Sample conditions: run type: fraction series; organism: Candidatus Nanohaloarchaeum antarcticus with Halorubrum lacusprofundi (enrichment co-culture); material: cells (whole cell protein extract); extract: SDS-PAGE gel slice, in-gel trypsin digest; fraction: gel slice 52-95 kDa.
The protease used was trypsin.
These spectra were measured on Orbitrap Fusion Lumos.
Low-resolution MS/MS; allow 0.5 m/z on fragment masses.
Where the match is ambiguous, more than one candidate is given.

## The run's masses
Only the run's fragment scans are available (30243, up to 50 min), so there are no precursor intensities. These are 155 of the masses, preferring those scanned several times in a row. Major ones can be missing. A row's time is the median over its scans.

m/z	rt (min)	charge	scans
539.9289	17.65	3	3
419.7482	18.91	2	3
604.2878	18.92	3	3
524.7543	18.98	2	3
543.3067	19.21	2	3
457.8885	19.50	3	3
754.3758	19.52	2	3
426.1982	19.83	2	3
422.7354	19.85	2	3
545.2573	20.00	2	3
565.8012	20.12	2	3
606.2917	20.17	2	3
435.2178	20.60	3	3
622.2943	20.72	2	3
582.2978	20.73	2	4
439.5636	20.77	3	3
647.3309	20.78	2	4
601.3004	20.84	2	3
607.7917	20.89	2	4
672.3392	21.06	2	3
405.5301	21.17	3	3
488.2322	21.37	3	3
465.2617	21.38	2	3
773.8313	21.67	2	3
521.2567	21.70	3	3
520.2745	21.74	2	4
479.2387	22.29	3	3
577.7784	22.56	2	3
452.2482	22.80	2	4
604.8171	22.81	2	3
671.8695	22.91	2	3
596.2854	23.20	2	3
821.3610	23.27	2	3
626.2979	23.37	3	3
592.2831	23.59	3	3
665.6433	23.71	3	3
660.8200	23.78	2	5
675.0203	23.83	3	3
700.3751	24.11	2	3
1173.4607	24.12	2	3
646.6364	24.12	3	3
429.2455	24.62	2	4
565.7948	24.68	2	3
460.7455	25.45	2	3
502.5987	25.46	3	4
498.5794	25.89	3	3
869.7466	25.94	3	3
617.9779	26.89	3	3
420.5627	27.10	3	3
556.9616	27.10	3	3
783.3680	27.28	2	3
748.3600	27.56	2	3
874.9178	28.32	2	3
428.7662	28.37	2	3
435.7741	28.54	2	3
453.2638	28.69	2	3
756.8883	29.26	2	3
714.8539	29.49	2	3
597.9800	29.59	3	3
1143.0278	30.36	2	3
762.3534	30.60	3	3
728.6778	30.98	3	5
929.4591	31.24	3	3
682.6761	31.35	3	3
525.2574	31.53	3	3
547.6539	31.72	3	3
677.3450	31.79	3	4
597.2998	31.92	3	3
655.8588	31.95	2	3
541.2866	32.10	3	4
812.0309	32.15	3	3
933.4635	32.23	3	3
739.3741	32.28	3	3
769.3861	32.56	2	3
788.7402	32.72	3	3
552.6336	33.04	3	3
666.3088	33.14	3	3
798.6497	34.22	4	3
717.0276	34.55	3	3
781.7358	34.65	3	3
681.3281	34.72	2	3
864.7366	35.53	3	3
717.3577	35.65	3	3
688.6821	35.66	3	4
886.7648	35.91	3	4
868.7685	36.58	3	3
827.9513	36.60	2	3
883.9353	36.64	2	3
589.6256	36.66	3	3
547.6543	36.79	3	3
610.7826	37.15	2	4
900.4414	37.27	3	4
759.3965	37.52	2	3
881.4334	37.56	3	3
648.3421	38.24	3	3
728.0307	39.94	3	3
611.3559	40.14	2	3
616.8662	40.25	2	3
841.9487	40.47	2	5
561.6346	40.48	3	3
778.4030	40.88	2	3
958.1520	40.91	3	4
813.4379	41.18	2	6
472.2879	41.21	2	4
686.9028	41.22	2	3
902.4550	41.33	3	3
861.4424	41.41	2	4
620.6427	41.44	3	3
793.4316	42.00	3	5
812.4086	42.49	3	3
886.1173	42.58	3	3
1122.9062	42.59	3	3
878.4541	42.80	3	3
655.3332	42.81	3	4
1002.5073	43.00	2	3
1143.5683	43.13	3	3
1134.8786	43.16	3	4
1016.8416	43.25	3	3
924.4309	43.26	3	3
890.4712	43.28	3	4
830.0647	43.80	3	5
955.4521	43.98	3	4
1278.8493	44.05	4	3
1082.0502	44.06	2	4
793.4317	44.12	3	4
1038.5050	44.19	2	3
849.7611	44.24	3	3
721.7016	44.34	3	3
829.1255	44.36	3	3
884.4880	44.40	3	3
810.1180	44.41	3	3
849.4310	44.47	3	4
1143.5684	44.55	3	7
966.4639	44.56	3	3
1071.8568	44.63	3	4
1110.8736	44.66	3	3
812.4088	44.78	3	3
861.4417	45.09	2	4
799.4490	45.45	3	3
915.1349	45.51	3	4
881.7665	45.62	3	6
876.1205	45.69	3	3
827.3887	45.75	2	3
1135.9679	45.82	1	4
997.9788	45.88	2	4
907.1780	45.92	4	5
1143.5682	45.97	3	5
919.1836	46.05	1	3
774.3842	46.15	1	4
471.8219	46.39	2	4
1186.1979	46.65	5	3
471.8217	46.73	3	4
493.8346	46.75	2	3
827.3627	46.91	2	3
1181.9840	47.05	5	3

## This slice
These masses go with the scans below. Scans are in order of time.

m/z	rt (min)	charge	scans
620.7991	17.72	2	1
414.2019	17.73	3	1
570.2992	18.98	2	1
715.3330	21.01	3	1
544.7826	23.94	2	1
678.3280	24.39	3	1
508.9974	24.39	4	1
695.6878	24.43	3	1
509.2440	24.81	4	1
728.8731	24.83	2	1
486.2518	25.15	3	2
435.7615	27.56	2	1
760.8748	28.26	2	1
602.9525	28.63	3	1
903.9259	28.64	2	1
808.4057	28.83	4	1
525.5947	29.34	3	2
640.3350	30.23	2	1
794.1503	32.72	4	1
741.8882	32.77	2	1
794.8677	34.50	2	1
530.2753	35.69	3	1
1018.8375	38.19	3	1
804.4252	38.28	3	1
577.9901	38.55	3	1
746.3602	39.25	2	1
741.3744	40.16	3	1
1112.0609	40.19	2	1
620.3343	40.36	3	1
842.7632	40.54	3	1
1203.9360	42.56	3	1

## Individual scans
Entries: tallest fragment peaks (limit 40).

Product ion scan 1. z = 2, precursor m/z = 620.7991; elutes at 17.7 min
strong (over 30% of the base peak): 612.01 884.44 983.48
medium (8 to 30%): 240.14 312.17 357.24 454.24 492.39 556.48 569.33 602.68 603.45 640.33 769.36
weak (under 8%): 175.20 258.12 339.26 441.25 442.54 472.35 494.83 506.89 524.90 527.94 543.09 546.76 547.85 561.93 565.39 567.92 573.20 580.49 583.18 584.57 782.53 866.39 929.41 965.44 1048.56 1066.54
Peptide matches:
1) EKVDEAQEHR (0.99)
Peak annotations:
y1: 175.20
b2-H2O: 240.14
b2: 258.12
y2: 312.17
b3-H2O: 339.26
b3: 357.24
y3: 441.25
b4-H2O: 454.24
b4: 472.35
y8(2+): 492.39
y9(2+): 556.48
y4: 569.33
p-H2O(2+): 612.01
y5: 640.33
y6: 769.36
b7-H2O: 782.53
y7-H2O: 866.39
y7: 884.44
b8: 929.41
y8-H2O: 965.44
y8: 983.48
b9-H2O: 1048.56
b9: 1066.54

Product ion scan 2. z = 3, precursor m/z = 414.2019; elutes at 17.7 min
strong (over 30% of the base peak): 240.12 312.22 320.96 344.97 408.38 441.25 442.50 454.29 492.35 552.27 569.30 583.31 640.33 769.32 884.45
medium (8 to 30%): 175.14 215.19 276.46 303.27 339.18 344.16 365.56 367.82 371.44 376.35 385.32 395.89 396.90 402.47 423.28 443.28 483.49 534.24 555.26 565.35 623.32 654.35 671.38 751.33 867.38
Same neutral mass as scan 1, at another charge and at about the same time. Shared peaks include scan 1's y1, y2, y3, y4, y5, y6, y7 and y8(2+).
Peptide matches:
1) EKVDEAQEHR (0.99)
Peak annotations:
y1: 175.14
b2-H2O: 240.12
y2: 312.22
y5(2+): 320.96
b3-H2O: 339.18
y9(3+): 371.44
y6-H2O(2+): 376.35
y6(2+): 385.32
p-H2O(3+): 408.38
y3-H2O: 423.28
y3: 441.25
y7(2+): 442.50
b4-H2O: 454.29
y8(2+): 492.35
b9(2+): 534.24
y4-NH3: 552.27
y4: 569.30
b5-H2O: 583.31
y5-NH3: 623.32
y5: 640.33
b6-H2O: 654.35
y6-H2O: 751.33
y6: 769.32
y7-NH3: 867.38
y7: 884.45

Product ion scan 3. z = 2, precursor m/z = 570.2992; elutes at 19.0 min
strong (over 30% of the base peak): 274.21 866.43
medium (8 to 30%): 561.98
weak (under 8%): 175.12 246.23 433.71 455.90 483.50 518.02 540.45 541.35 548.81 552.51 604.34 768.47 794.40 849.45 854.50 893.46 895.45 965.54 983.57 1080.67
Peptide matches:
1) RELHGSADVR (0.99)
Peak annotations:
y1: 175.12
y2: 274.21
b8-NH3: 849.45
b8: 866.43
y9: 983.57

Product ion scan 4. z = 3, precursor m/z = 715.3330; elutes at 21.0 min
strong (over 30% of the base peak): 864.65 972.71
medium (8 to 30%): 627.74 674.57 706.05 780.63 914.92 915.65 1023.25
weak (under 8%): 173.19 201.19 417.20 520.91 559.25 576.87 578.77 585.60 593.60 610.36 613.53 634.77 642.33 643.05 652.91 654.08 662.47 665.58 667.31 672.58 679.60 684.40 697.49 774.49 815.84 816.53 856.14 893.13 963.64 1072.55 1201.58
Peptide matches:
1) VTDTPAPDSQRSDSQPSEAR (0.90)
Peak annotations:
a2: 173.19
b2: 201.19
b4: 417.20
y5: 559.25
y12(2+): 674.57
y7: 774.49
y14(2+): 780.63
y15(2+): 815.84
y16(2+): 864.65
y17(2+): 914.92
y18(2+): 972.71
y19(2+): 1023.25

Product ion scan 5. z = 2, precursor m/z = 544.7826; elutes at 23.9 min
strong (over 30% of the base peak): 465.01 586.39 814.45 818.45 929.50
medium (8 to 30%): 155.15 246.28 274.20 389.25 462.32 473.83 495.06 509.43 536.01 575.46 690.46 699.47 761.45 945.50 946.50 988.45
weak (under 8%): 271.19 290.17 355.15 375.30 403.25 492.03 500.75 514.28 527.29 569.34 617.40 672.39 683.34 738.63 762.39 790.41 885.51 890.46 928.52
Peptide matches:
1) AAQGADLSEVK (0.99)
Peak annotations:
y2: 246.28
b3: 271.19
y3: 375.30
y4: 462.32
y9-H2O(2+): 465.01
y9(2+): 473.83
y10(2+): 509.43
b6: 514.28
p-H2O(2+): 536.01
y5: 575.46
y6-H2O: 672.39
y6: 690.46
y7: 761.45
y7+i: 762.39
y8: 818.45
y9-H2O: 928.52
y9-NH3: 929.50
y9: 946.50

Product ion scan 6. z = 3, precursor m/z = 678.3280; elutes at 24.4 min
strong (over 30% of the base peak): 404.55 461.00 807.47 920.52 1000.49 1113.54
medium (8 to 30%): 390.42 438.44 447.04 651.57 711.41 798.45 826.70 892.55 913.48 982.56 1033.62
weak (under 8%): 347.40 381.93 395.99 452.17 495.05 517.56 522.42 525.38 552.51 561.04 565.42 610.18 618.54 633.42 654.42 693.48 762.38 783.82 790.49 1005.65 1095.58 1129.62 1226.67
Peptide matches:
1) LRHDNGNIISDSGEGYASK (0.99)
Peak annotations:
b7(2+): 404.55
b8(2+) or b13(3+): 461.00
b9(2+): 517.56
b4: 522.42
y5: 525.38
b10(2+): 561.04
b11(2+): 618.54
y6: 654.42
y7: 711.41
b7-NH3: 790.49
y8: 798.45
b7: 807.47
a8: 892.55
y9: 913.48
b8: 920.52
y10-H2O: 982.56
y10: 1000.49
b9: 1033.62
y11-H2O: 1095.58
y11: 1113.54
y12: 1226.67

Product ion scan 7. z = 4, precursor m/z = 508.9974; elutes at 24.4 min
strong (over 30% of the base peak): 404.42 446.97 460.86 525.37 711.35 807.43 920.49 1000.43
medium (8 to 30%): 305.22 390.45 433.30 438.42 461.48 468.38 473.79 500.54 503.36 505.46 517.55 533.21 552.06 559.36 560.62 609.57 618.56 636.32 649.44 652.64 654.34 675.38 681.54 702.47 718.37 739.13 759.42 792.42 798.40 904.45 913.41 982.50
The same neutral mass as scan 6, in a different charge state and at about the same time. Shared peaks include that scan's b9(2+), b11(2+), y5, y6, y7, y8, y9 and y10.
Peptide matches:
1) LRHDNGNIISDSGEGYASK (0.99)
Peak annotations:
y3: 305.22
b7(2+): 404.42
b8(2+) or b13(3+): 460.86
y4: 468.38
b9(2+): 517.55
y5: 525.37
b10-H2O(2+): 552.06
b11-H2O(2+): 609.57
b11(2+): 618.56
b5: 636.32
y6: 654.34
b6-H2O: 675.38
b13-H2O(2+): 681.54
y7: 711.35
y8: 798.40
b7: 807.43
y9: 913.41
b8: 920.49
y10: 1000.43

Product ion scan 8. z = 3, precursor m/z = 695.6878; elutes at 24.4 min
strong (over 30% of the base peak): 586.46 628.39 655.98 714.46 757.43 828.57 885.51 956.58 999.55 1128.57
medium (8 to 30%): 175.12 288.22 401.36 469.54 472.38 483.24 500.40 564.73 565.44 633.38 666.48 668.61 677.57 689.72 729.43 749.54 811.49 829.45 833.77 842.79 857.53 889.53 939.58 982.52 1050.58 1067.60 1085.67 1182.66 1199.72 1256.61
Peptide matches:
1) LRETQEQNEQNQNAILR as its M+1 isotope (0.99)
Peak annotations:
y1: 175.12
y2: 288.22
y3: 401.36
y4: 472.38
b4-NH3: 483.24
b4 or b8(2+): 500.40
b9(2+): 564.73
y5: 586.46
b5: 628.39
p-H2O(3+): 689.72
y6: 714.46
b6: 757.43
y7-NH3: 811.49
y7: 828.57
y7+i: 829.45
b14(2+): 842.79
a7: 857.53
b7: 885.51
y8-NH3: 939.58
y8: 956.58
b8-NH3: 982.52
b8: 999.55
y9-H2O: 1067.60
y9: 1085.67
b9: 1128.57
y10-NH3: 1182.66
y10: 1199.72
b10: 1256.61

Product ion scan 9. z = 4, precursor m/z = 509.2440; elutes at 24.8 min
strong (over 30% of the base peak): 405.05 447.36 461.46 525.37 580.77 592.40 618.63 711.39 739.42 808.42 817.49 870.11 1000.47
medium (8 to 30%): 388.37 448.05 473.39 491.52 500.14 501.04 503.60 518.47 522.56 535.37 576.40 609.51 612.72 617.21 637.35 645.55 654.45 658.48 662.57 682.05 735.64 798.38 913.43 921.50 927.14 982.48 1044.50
Against scan 6, the neutral mass is about 0.98 Da heavier. The peaks in common include scan 6's b7(2+), b11(2+), y5, y6, y7, y8, y9 and y10.
Peptide matches:
1) LRHDN[Deamidated]GNIISDSGEGYASK (0.75)
2) LRHDNGN[Deamidated]IISDSGEGYASK (0.15)
Peak annotations (first sequence):
b7(2+): 405.05
b8(2+): 461.46
y5: 525.37
b11(2+): 618.63
b5: 637.35
y6: 654.45
b12(2+): 662.57
b13-H2O(2+): 682.05
y7: 711.39
y8: 798.38
b7: 808.42
y9: 913.43
b8: 921.50
y10-H2O: 982.48
y10: 1000.47

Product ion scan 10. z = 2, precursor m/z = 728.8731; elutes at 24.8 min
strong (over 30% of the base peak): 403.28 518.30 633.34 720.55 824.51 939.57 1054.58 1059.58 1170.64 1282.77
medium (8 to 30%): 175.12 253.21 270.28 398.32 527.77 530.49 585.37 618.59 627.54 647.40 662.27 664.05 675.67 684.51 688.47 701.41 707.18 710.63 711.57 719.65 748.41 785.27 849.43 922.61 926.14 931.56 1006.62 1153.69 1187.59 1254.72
Peptide matches:
1) LRQPLTDDDVER (0.99)
Peak annotations:
y1: 175.12
b2-NH3: 253.21
b2: 270.28
b3: 398.32
y3: 403.28
y4: 518.30
y9(2+): 530.49
y10-H2O(2+): 585.37
y5: 633.34
y6: 748.41
b7: 824.51
y7: 849.43
b8-NH3: 922.61
b8: 939.57
b9: 1054.58
y9: 1059.58
b10: 1153.69
y10: 1187.59
a11: 1254.72
b11: 1282.77

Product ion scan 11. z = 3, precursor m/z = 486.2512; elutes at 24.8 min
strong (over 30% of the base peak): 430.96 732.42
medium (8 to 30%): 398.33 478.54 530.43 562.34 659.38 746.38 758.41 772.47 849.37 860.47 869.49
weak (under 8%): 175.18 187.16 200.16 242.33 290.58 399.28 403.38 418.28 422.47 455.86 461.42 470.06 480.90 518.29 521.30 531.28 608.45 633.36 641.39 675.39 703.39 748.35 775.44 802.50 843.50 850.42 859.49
The same neutral mass as scan 10, in a different charge state and at about the same time. The peaks in common include that scan's b3, y1, y3, y4, y5, y6, y7 and y9(2+).
Peptide matches:
1) LRQPLTDDDVER (0.99)
Peak annotations:
y1: 175.18
a2: 242.33
b3: 398.33
b3+i: 399.28
y3: 403.38
y4: 518.29
y9-H2O(2+): 521.30
y9(2+): 530.43
b5: 608.45
y5: 633.36
y6: 748.35
y7: 849.37
y7+i: 850.42

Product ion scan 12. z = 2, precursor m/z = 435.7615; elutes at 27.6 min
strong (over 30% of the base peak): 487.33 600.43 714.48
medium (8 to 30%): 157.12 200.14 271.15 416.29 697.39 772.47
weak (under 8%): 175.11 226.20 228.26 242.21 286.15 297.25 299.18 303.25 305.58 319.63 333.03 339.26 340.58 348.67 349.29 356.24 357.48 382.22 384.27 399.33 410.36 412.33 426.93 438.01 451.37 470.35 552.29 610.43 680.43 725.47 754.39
Peptide matches:
1) GVNLALQR (0.99)
Peak annotations:
b2: 157.12
y1: 175.11
b3: 271.15
y2-NH3: 286.15
y2: 303.25
a4: 356.24
b4: 384.27
y3-NH3: 399.33
y3: 416.29
p-H2O(2+): 426.93
y4-NH3: 470.35
y4: 487.33
y5: 600.43
y6-NH3: 697.39
y6: 714.48

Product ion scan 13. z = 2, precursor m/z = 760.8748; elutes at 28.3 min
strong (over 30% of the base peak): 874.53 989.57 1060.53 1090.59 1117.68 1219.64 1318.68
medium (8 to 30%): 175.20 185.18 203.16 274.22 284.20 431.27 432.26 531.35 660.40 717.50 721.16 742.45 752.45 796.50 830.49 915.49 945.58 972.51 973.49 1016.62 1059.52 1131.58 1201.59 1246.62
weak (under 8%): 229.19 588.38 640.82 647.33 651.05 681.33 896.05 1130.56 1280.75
Peptide matches:
1) TTVETDITEVQER (0.99)
Peak annotations:
y1 or a2: 175.20
b2-H2O: 185.18
b2: 203.16
a3: 274.22
b3-H2O: 284.20
b4: 431.27
y3: 432.26
y4: 531.35
b6: 647.33
y11-H2O(2+): 651.05
y5: 660.40
b7-H2O: 742.45
y7: 874.53
b9-H2O or y8-NH3: 972.51
y8: 989.57
y9: 1090.59
y10-H2O: 1201.59
y10: 1219.64
y11: 1318.68

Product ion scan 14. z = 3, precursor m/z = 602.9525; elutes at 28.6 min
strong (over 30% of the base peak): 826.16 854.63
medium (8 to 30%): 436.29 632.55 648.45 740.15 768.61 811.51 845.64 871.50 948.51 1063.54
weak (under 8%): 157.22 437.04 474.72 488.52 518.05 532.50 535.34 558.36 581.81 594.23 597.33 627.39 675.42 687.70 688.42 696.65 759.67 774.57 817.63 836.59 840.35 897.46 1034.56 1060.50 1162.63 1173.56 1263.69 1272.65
Peptide matches:
1) VGDGSQTVDHYLVC[Carbamidomethyl]TR (0.99)
Peak annotations:
y3: 436.29
y7(2+): 474.72
y8(2+): 532.50
y4: 535.34
y9(2+): 581.81
b7-H2O: 627.39
y10(2+): 632.55
y5: 648.45
y11(2+): 696.65
y12(2+): 740.15
y13(2+): 768.61
y6: 811.51
y14(2+): 826.16
y15-H2O(2+): 845.64
y15(2+): 854.63
y7: 948.51
y8: 1063.54
y9: 1162.63
y10: 1263.69
b12: 1272.65

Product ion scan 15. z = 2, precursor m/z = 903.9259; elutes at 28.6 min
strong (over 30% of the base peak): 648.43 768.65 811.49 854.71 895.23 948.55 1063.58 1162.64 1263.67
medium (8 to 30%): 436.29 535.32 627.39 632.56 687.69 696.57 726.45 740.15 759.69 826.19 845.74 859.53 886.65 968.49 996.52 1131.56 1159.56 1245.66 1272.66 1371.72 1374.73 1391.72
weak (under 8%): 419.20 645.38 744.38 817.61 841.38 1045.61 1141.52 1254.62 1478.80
Same neutral mass as scan 14, in a different charge state and at about the same time. The peaks in common include that scan's y9, y10, y10(2+), y11(2+), y12(2+), y13(2+), y14(2+) and y15(2+).
Peptide matches:
1) VGDGSQTVDHYLVC[Carbamidomethyl]TR (0.99)
Peak annotations:
y3-NH3: 419.20
y3: 436.29
y4: 535.32
b7-H2O: 627.39
y10(2+): 632.56
b7: 645.38
y5: 648.43
y11(2+): 696.57
b8-H2O: 726.45
y12(2+): 740.15
b8: 744.38
y13(2+): 768.65
y6: 811.49
y14(2+): 826.19
b9-H2O: 841.38
y15(2+): 854.71
b9: 859.53
p-H2O(2+): 895.23
y7: 948.55
a10: 968.49
b10: 996.52
y8-H2O: 1045.61
y8: 1063.58
a11: 1131.56
b11-H2O: 1141.52
b11: 1159.56
y9: 1162.64
y10-H2O: 1245.66
b12-H2O: 1254.62
y10: 1263.67
b12: 1272.66
b13: 1371.72
y11-NH3: 1374.73
y11: 1391.72
y12: 1478.80

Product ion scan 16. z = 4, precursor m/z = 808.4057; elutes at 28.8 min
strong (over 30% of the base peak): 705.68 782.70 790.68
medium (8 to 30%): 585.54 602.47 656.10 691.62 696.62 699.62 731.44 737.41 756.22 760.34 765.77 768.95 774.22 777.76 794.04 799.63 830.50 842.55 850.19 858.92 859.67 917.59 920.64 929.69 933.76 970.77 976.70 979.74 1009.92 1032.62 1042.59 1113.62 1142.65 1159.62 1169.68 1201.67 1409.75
Peptide matches: no reliable match

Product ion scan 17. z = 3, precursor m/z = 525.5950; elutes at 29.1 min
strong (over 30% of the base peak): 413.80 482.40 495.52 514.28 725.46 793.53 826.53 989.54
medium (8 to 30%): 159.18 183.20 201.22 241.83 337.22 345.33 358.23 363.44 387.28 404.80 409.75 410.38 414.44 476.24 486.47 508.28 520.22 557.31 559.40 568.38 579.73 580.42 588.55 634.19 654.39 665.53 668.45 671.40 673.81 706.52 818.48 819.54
Peptide matches:
1) EVGNWYTGSVHVAR (0.99)
Peak annotations:
Imm-W: 159.18
a2: 201.22
y4(2+): 241.83
y3: 345.33
y7(2+): 363.44
y8-H2O(2+): 404.80
y8(2+): 413.80
y4: 482.40
y9-H2O(2+): 486.47
y9(2+): 495.52
b5-H2O: 568.38
y10(2+): 588.55
b12(2+): 665.53
y6: 668.45
y12(2+): 673.81
y7: 725.46
y8: 826.53
y9: 989.54

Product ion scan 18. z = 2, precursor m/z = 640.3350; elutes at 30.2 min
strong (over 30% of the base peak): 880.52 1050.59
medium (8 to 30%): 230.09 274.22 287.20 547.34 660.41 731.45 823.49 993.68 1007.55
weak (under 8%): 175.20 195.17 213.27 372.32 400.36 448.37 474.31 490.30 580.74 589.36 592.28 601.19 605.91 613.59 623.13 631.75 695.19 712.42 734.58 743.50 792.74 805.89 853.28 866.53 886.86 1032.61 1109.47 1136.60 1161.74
Peptide matches:
1) TQGIGYLGTDVR (0.99)
Peak annotations:
y1: 175.20
b2-NH3: 213.27
b2: 230.09
y2: 274.22
b3: 287.20
b4: 400.36
y4: 490.30
y5: 547.34
a6: 592.28
y6: 660.41
y7: 823.49
y8: 880.52
y9: 993.68
y10-H2O: 1032.61
y10: 1050.59
y11-NH3: 1161.74

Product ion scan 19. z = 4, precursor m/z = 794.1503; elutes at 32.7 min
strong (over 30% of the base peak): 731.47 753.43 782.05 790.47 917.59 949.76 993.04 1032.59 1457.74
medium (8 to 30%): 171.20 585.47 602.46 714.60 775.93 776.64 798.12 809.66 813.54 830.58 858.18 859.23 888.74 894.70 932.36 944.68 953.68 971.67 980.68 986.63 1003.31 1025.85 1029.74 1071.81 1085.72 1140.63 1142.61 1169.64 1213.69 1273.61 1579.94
Peptide matches:
1) VVEGQGRWDDMIAHPLTVHDSVETGGIVR (0.99)
Peak annotations:
a2: 171.20
y11(2+) or y6-NH3: 585.47
y6: 602.46
y7: 731.47
b20(3+): 753.43
y15(2+): 790.47
b14(2+): 798.12
y8-NH3: 813.54
y8: 830.58
b23(3+): 858.18
y17(2+): 894.70
y9: 917.59
b17-H2O(2+): 944.68
y26(3+): 949.76
b17(2+): 953.68
b18(2+): 1003.31
y28(3+): 1025.85
y10: 1032.59
b19(2+): 1071.81
b10: 1142.61
y11: 1169.64
b11: 1273.61
b13: 1457.74
y15: 1579.94

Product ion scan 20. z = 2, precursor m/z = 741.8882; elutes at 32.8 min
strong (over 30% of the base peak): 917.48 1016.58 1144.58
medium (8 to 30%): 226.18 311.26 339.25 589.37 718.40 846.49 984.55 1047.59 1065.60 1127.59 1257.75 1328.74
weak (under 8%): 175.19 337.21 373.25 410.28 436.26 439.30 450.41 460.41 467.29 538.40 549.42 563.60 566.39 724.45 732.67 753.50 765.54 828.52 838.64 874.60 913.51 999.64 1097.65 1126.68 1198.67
Peptide matches:
1) GPALQVAQEEWVR (0.99)
Peak annotations:
y1: 175.19
b3: 226.18
a4: 311.26
b4: 339.25
a5: 439.30
y3: 460.41
b5: 467.29
a6: 538.40
b6-NH3: 549.42
b6: 566.39
y4: 589.37
y5: 718.40
b8: 765.54
y6-H2O: 828.52
y6: 846.49
y7: 917.48
y8-NH3: 999.64
y8: 1016.58
y9-H2O: 1126.68
y9-NH3: 1127.59
y9: 1144.58
y10: 1257.75
y11: 1328.74

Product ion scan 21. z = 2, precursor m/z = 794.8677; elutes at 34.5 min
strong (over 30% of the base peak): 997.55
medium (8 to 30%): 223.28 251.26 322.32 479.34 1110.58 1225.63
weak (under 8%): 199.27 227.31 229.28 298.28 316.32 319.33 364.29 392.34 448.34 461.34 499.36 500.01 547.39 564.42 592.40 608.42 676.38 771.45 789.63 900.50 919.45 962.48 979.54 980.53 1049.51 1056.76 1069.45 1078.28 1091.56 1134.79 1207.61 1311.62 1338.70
Peptide matches:
1) SYIDLPEYNGDFR (0.99)
Peak annotations:
a2: 223.28
b2: 251.26
y2: 322.32
b3: 364.29
b4-H2O: 461.34
b4: 479.34
y8(2+): 499.36
a5: 564.42
b5: 592.40
y5: 608.42
y6: 771.45
y7: 900.50
y8-H2O: 979.54
y8-NH3: 980.53
y8: 997.55
y9: 1110.58
y10-H2O: 1207.61
y10: 1225.63
y11: 1338.70

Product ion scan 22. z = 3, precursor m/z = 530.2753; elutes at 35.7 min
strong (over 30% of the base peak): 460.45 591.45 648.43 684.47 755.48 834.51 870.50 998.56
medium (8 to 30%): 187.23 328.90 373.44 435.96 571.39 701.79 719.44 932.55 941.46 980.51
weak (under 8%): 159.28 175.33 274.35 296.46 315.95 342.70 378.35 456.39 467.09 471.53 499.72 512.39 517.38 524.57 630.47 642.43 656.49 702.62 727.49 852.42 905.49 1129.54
Peptide matches:
1) DAIRDLADAGMSVVR (0.99)
Peak annotations:
a2: 159.28
y1: 175.33
b2 or y3(2+): 187.23
y2: 274.35
y5(2+): 296.46
b6(2+): 342.70
y3: 373.44
b7(2+): 378.35
b8(2+): 435.96
b4: 456.39
y4: 460.45
b9(2+): 471.53
b10(2+): 499.72
p-H2O(3+): 524.57
b5: 571.39
y5: 591.45
y6-H2O: 630.47
y6: 648.43
a6: 656.49
b6: 684.47
y13(2+): 701.79
y7: 719.44
b7: 755.48
y8: 834.51
b8-H2O: 852.42
b8: 870.50
y9: 905.49
b9: 941.46
b10-H2O: 980.51
b10: 998.56
b11: 1129.54

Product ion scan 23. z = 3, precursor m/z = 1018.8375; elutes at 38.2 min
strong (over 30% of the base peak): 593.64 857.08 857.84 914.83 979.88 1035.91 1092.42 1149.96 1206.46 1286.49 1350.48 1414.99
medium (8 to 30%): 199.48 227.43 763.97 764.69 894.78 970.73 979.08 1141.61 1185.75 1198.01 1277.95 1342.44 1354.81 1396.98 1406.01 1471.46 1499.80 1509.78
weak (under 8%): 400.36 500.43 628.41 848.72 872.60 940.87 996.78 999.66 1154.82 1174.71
Peptide matches:
1) IIEQC[Carbamidomethyl]LDLLEDWPEDERTVQSNVPR (0.99)
Peak annotations:
y7(2+): 400.36
y10(2+): 593.64
y13(2+): 763.97
b12(2+): 764.69
y14-NH3(2+): 848.72
y14(2+): 857.08
y21(3+): 857.84
b7: 872.60
y22-H2O(3+) or y22-NH3(3+): 894.78
y15(2+): 914.83
y16(2+): 979.08
y17(2+): 1035.91
y18(2+): 1092.42
y19(2+): 1149.96
y10: 1185.75
y20(2+): 1206.46
y21-NH3(2+): 1277.95
y21(2+): 1286.49
b22(2+) or b11: 1342.44
y22(2+): 1350.48
y23-H2O(2+) or y23-NH3(2+): 1406.01
y23(2+): 1414.99
y24(2+): 1471.46
y13-NH3: 1509.78

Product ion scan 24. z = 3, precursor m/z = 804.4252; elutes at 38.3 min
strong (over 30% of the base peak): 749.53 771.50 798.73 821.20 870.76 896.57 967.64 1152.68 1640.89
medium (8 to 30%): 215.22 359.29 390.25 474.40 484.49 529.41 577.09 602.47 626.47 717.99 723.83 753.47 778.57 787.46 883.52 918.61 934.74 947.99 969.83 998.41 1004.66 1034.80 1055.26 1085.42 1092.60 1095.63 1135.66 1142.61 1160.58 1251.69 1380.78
Peptide matches:
1) ELTEAKVPYEVGQAFFKDLAR (0.99)
Peak annotations:
a2: 215.22
y3: 359.29
y4: 474.40
y8(2+): 484.49
y10(2+): 577.09
y5: 602.47
y11(2+): 626.47
y19(3+): 723.83
y6: 749.53
b7-H2O: 753.47
b7: 771.50
p-H2O(3+): 798.73
y14(2+): 821.20
y15(2+): 870.76
y7: 896.57
y16(2+): 934.74
y8: 967.64
b17(2+): 969.83
y18(2+): 1034.80
y19(2+): 1085.42
y9: 1095.63
y10-NH3: 1135.66
b10-H2O: 1142.61
y10: 1152.68
b10: 1160.58
y11: 1251.69
y12: 1380.78
y14: 1640.89

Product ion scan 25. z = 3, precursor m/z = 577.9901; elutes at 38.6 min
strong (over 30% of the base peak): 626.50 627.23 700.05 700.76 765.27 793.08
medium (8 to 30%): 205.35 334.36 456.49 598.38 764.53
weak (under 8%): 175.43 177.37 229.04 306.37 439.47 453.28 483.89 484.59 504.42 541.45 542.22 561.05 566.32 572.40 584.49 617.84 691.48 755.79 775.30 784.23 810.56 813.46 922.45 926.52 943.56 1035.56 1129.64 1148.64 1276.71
Peptide matches:
1) FGEFGLDRLLQPAIR (0.99)
Peak annotations:
a2: 177.37
b2: 205.35
b3: 334.36
y4: 456.49
y8(2+): 483.89
y9(2+): 541.45
p-H2O(3+): 572.40
y5: 584.49
y11(2+): 626.50
y12(2+): 700.05
y13-H2O(2+): 755.79
y13(2+): 764.53
y14-H2O(2+): 784.23
y14(2+): 793.08
y7: 810.56
b9: 1035.56
b10: 1148.64

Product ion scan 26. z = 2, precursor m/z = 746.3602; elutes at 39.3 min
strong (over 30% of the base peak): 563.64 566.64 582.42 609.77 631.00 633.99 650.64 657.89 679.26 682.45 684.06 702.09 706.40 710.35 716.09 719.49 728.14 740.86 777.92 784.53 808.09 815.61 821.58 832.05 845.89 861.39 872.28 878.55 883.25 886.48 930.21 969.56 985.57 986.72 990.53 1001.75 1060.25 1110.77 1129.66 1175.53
Peptide matches: none found

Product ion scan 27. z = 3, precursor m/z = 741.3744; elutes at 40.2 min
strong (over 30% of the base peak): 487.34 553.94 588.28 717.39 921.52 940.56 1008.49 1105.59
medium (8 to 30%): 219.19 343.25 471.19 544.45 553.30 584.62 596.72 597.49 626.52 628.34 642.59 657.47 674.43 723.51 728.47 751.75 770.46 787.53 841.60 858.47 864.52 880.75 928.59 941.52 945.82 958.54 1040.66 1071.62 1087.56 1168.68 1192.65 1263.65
Peptide matches:
1) AFLNDLLATASPSGFETPSQR (0.99)
Peak annotations:
b2: 219.19
y4: 487.34
y10-H2O(2+): 544.45
y10(2+): 553.30
y5: 588.28
y11(2+): 596.72
b13-H2O(2+): 642.59
b6-NH3: 657.47
b6: 674.43
y6: 717.39
b7-NH3: 770.46
b7: 787.53
b8-NH3: 841.60
b8: 858.47
y7: 864.52
y8: 921.52
y18(2+): 945.82
y9: 1008.49
y10-H2O: 1087.56
y10: 1105.59
y11: 1192.65
y12: 1263.65

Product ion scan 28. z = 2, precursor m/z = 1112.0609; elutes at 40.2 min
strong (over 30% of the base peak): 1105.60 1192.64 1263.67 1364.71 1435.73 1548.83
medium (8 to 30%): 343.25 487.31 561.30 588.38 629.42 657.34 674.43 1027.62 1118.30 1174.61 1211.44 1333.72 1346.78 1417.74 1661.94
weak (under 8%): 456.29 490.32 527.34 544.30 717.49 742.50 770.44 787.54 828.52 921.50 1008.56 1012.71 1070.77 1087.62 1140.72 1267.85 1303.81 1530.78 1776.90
Peptide matches:
1) AFLNDLLATASPSGFETPSQR as its M+1 isotope (0.99)
Peak annotations:
y4: 487.31
b5-NH3: 544.30
b5: 561.30
y5: 588.38
b6-NH3: 657.34
b6: 674.43
y6: 717.49
b7-NH3: 770.44
b7: 787.54
y8: 921.50
y9: 1008.56
b10-H2O: 1012.71
y10-H2O: 1087.62
y10: 1105.60
y11-H2O: 1174.61
y11: 1192.64
y12: 1263.67
y13-H2O: 1346.78
y13: 1364.71
y14-H2O: 1417.74
y14: 1435.73
y15-H2O: 1530.78
y15: 1548.83
y16: 1661.94
y17: 1776.90

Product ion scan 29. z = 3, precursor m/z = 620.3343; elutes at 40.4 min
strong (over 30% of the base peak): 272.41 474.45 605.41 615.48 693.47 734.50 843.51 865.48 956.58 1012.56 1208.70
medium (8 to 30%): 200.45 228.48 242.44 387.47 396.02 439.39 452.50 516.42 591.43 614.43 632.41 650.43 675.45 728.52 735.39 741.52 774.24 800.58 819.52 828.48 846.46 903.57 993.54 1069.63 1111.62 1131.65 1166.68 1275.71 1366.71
Peptide matches:
1) IQAPPDAPLLDLVEDPR (0.99)
Peak annotations:
y2: 272.41
b8(2+): 396.02
b9(2+): 452.50
y4: 516.42
b6-NH3: 605.41
y5: 615.48
b7-H2O: 675.45
b7: 693.47
y6: 728.52
y14(2+): 774.24
y15-H2O(2+): 800.58
y7: 843.51
b9: 903.57
y8: 956.58
y9: 1069.63
b11: 1131.65
y10: 1166.68

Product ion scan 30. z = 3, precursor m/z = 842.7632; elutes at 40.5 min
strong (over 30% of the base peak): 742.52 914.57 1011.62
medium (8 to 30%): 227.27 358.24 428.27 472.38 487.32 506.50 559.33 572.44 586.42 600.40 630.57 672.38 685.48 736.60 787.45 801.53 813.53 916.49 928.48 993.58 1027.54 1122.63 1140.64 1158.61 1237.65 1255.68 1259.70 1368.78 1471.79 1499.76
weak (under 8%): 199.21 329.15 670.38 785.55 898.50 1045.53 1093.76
Peptide matches:
1) ILMLEPAC[Carbamidomethyl]VMLDEPTAGVNPSLR (0.99)
Peak annotations:
a2: 199.21
b2: 227.27
b3: 358.24
y4: 472.38
y10(2+): 506.50
a5: 572.44
y5: 586.42
b5: 600.40
y6: 685.48
y7: 742.52
y8: 813.53
y9: 914.57
b8: 928.48
y10-H2O: 993.58
y10: 1011.62
b9: 1027.54
y11-H2O: 1122.63
y11 or b10-H2O: 1140.64
b10: 1158.61
y12-H2O: 1237.65
y12: 1255.68
y13: 1368.78
y14: 1499.76

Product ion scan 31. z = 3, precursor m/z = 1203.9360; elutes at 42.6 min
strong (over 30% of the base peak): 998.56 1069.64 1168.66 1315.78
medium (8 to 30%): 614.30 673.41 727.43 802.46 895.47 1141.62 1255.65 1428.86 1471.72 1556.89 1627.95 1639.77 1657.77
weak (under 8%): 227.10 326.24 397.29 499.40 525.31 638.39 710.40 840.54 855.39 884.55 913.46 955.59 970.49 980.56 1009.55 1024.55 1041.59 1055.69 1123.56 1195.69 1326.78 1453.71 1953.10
Peptide matches:
1) SVPTDNADLGATALDSEPEVAQLFVAPVEGAGLAER (0.90)
Peak annotations:
b6: 614.30
y7: 673.41
y8: 802.46
y9-NH3: 884.55
b9-H2O: 895.47
b9: 913.46
b10: 970.49
y10-H2O: 980.56
y10: 998.56
b11-NH3: 1024.55
y11: 1069.64
y12: 1168.66
b13-H2O: 1195.69
y13: 1315.78
b14: 1326.78
y14: 1428.86
y15: 1556.89
y16: 1627.95
b17-H2O: 1639.77
b17: 1657.77
y19: 1953.10

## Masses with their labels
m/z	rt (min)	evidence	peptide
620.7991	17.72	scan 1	EKVDEAQEHR
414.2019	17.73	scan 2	EKVDEAQEHR
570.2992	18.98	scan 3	RELHGSADVR
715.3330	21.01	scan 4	VTDTPAPDSQRSDSQPSEAR
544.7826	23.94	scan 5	AAQGADLSEVK
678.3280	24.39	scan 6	LRHDNGNIISDSGEGYASK
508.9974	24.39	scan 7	LRHDNGNIISDSGEGYASK
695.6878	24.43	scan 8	LRETQEQNEQNQNAILR as its M+1 isotope
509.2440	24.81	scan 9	LRHDN[Deamidated]GNIISDSGEGYASK (site uncertain)
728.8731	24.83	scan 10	LRQPLTDDDVER
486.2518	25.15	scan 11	LRQPLTDDDVER
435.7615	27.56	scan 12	GVNLALQR
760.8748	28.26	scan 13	TTVETDITEVQER
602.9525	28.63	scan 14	VGDGSQTVDHYLVC[Carbamidomethyl]TR
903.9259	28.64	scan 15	VGDGSQTVDHYLVC[Carbamidomethyl]TR
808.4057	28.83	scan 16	no label
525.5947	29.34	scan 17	EVGNWYTGSVHVAR
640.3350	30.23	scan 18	TQGIGYLGTDVR
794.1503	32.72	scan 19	VVEGQGRWDDMIAHPLTVHDSVETGGIVR
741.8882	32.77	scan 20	GPALQVAQEEWVR
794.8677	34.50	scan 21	SYIDLPEYNGDFR
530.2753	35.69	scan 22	DAIRDLADAGMSVVR
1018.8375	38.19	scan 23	IIEQC[Carbamidomethyl]LDLLEDWPEDERTVQSNVPR
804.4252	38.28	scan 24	ELTEAKVPYEVGQAFFKDLAR
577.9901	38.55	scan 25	FGEFGLDRLLQPAIR
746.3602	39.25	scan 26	no label
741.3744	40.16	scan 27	AFLNDLLATASPSGFETPSQR
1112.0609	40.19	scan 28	AFLNDLLATASPSGFETPSQR as its M+1 isotope
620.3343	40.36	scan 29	IQAPPDAPLLDLVEDPR
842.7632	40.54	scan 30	ILMLEPAC[Carbamidomethyl]VMLDEPTAGVNPSLR
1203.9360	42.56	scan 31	SVPTDNADLGATALDSEPEVAQLFVAPVEGAGLAER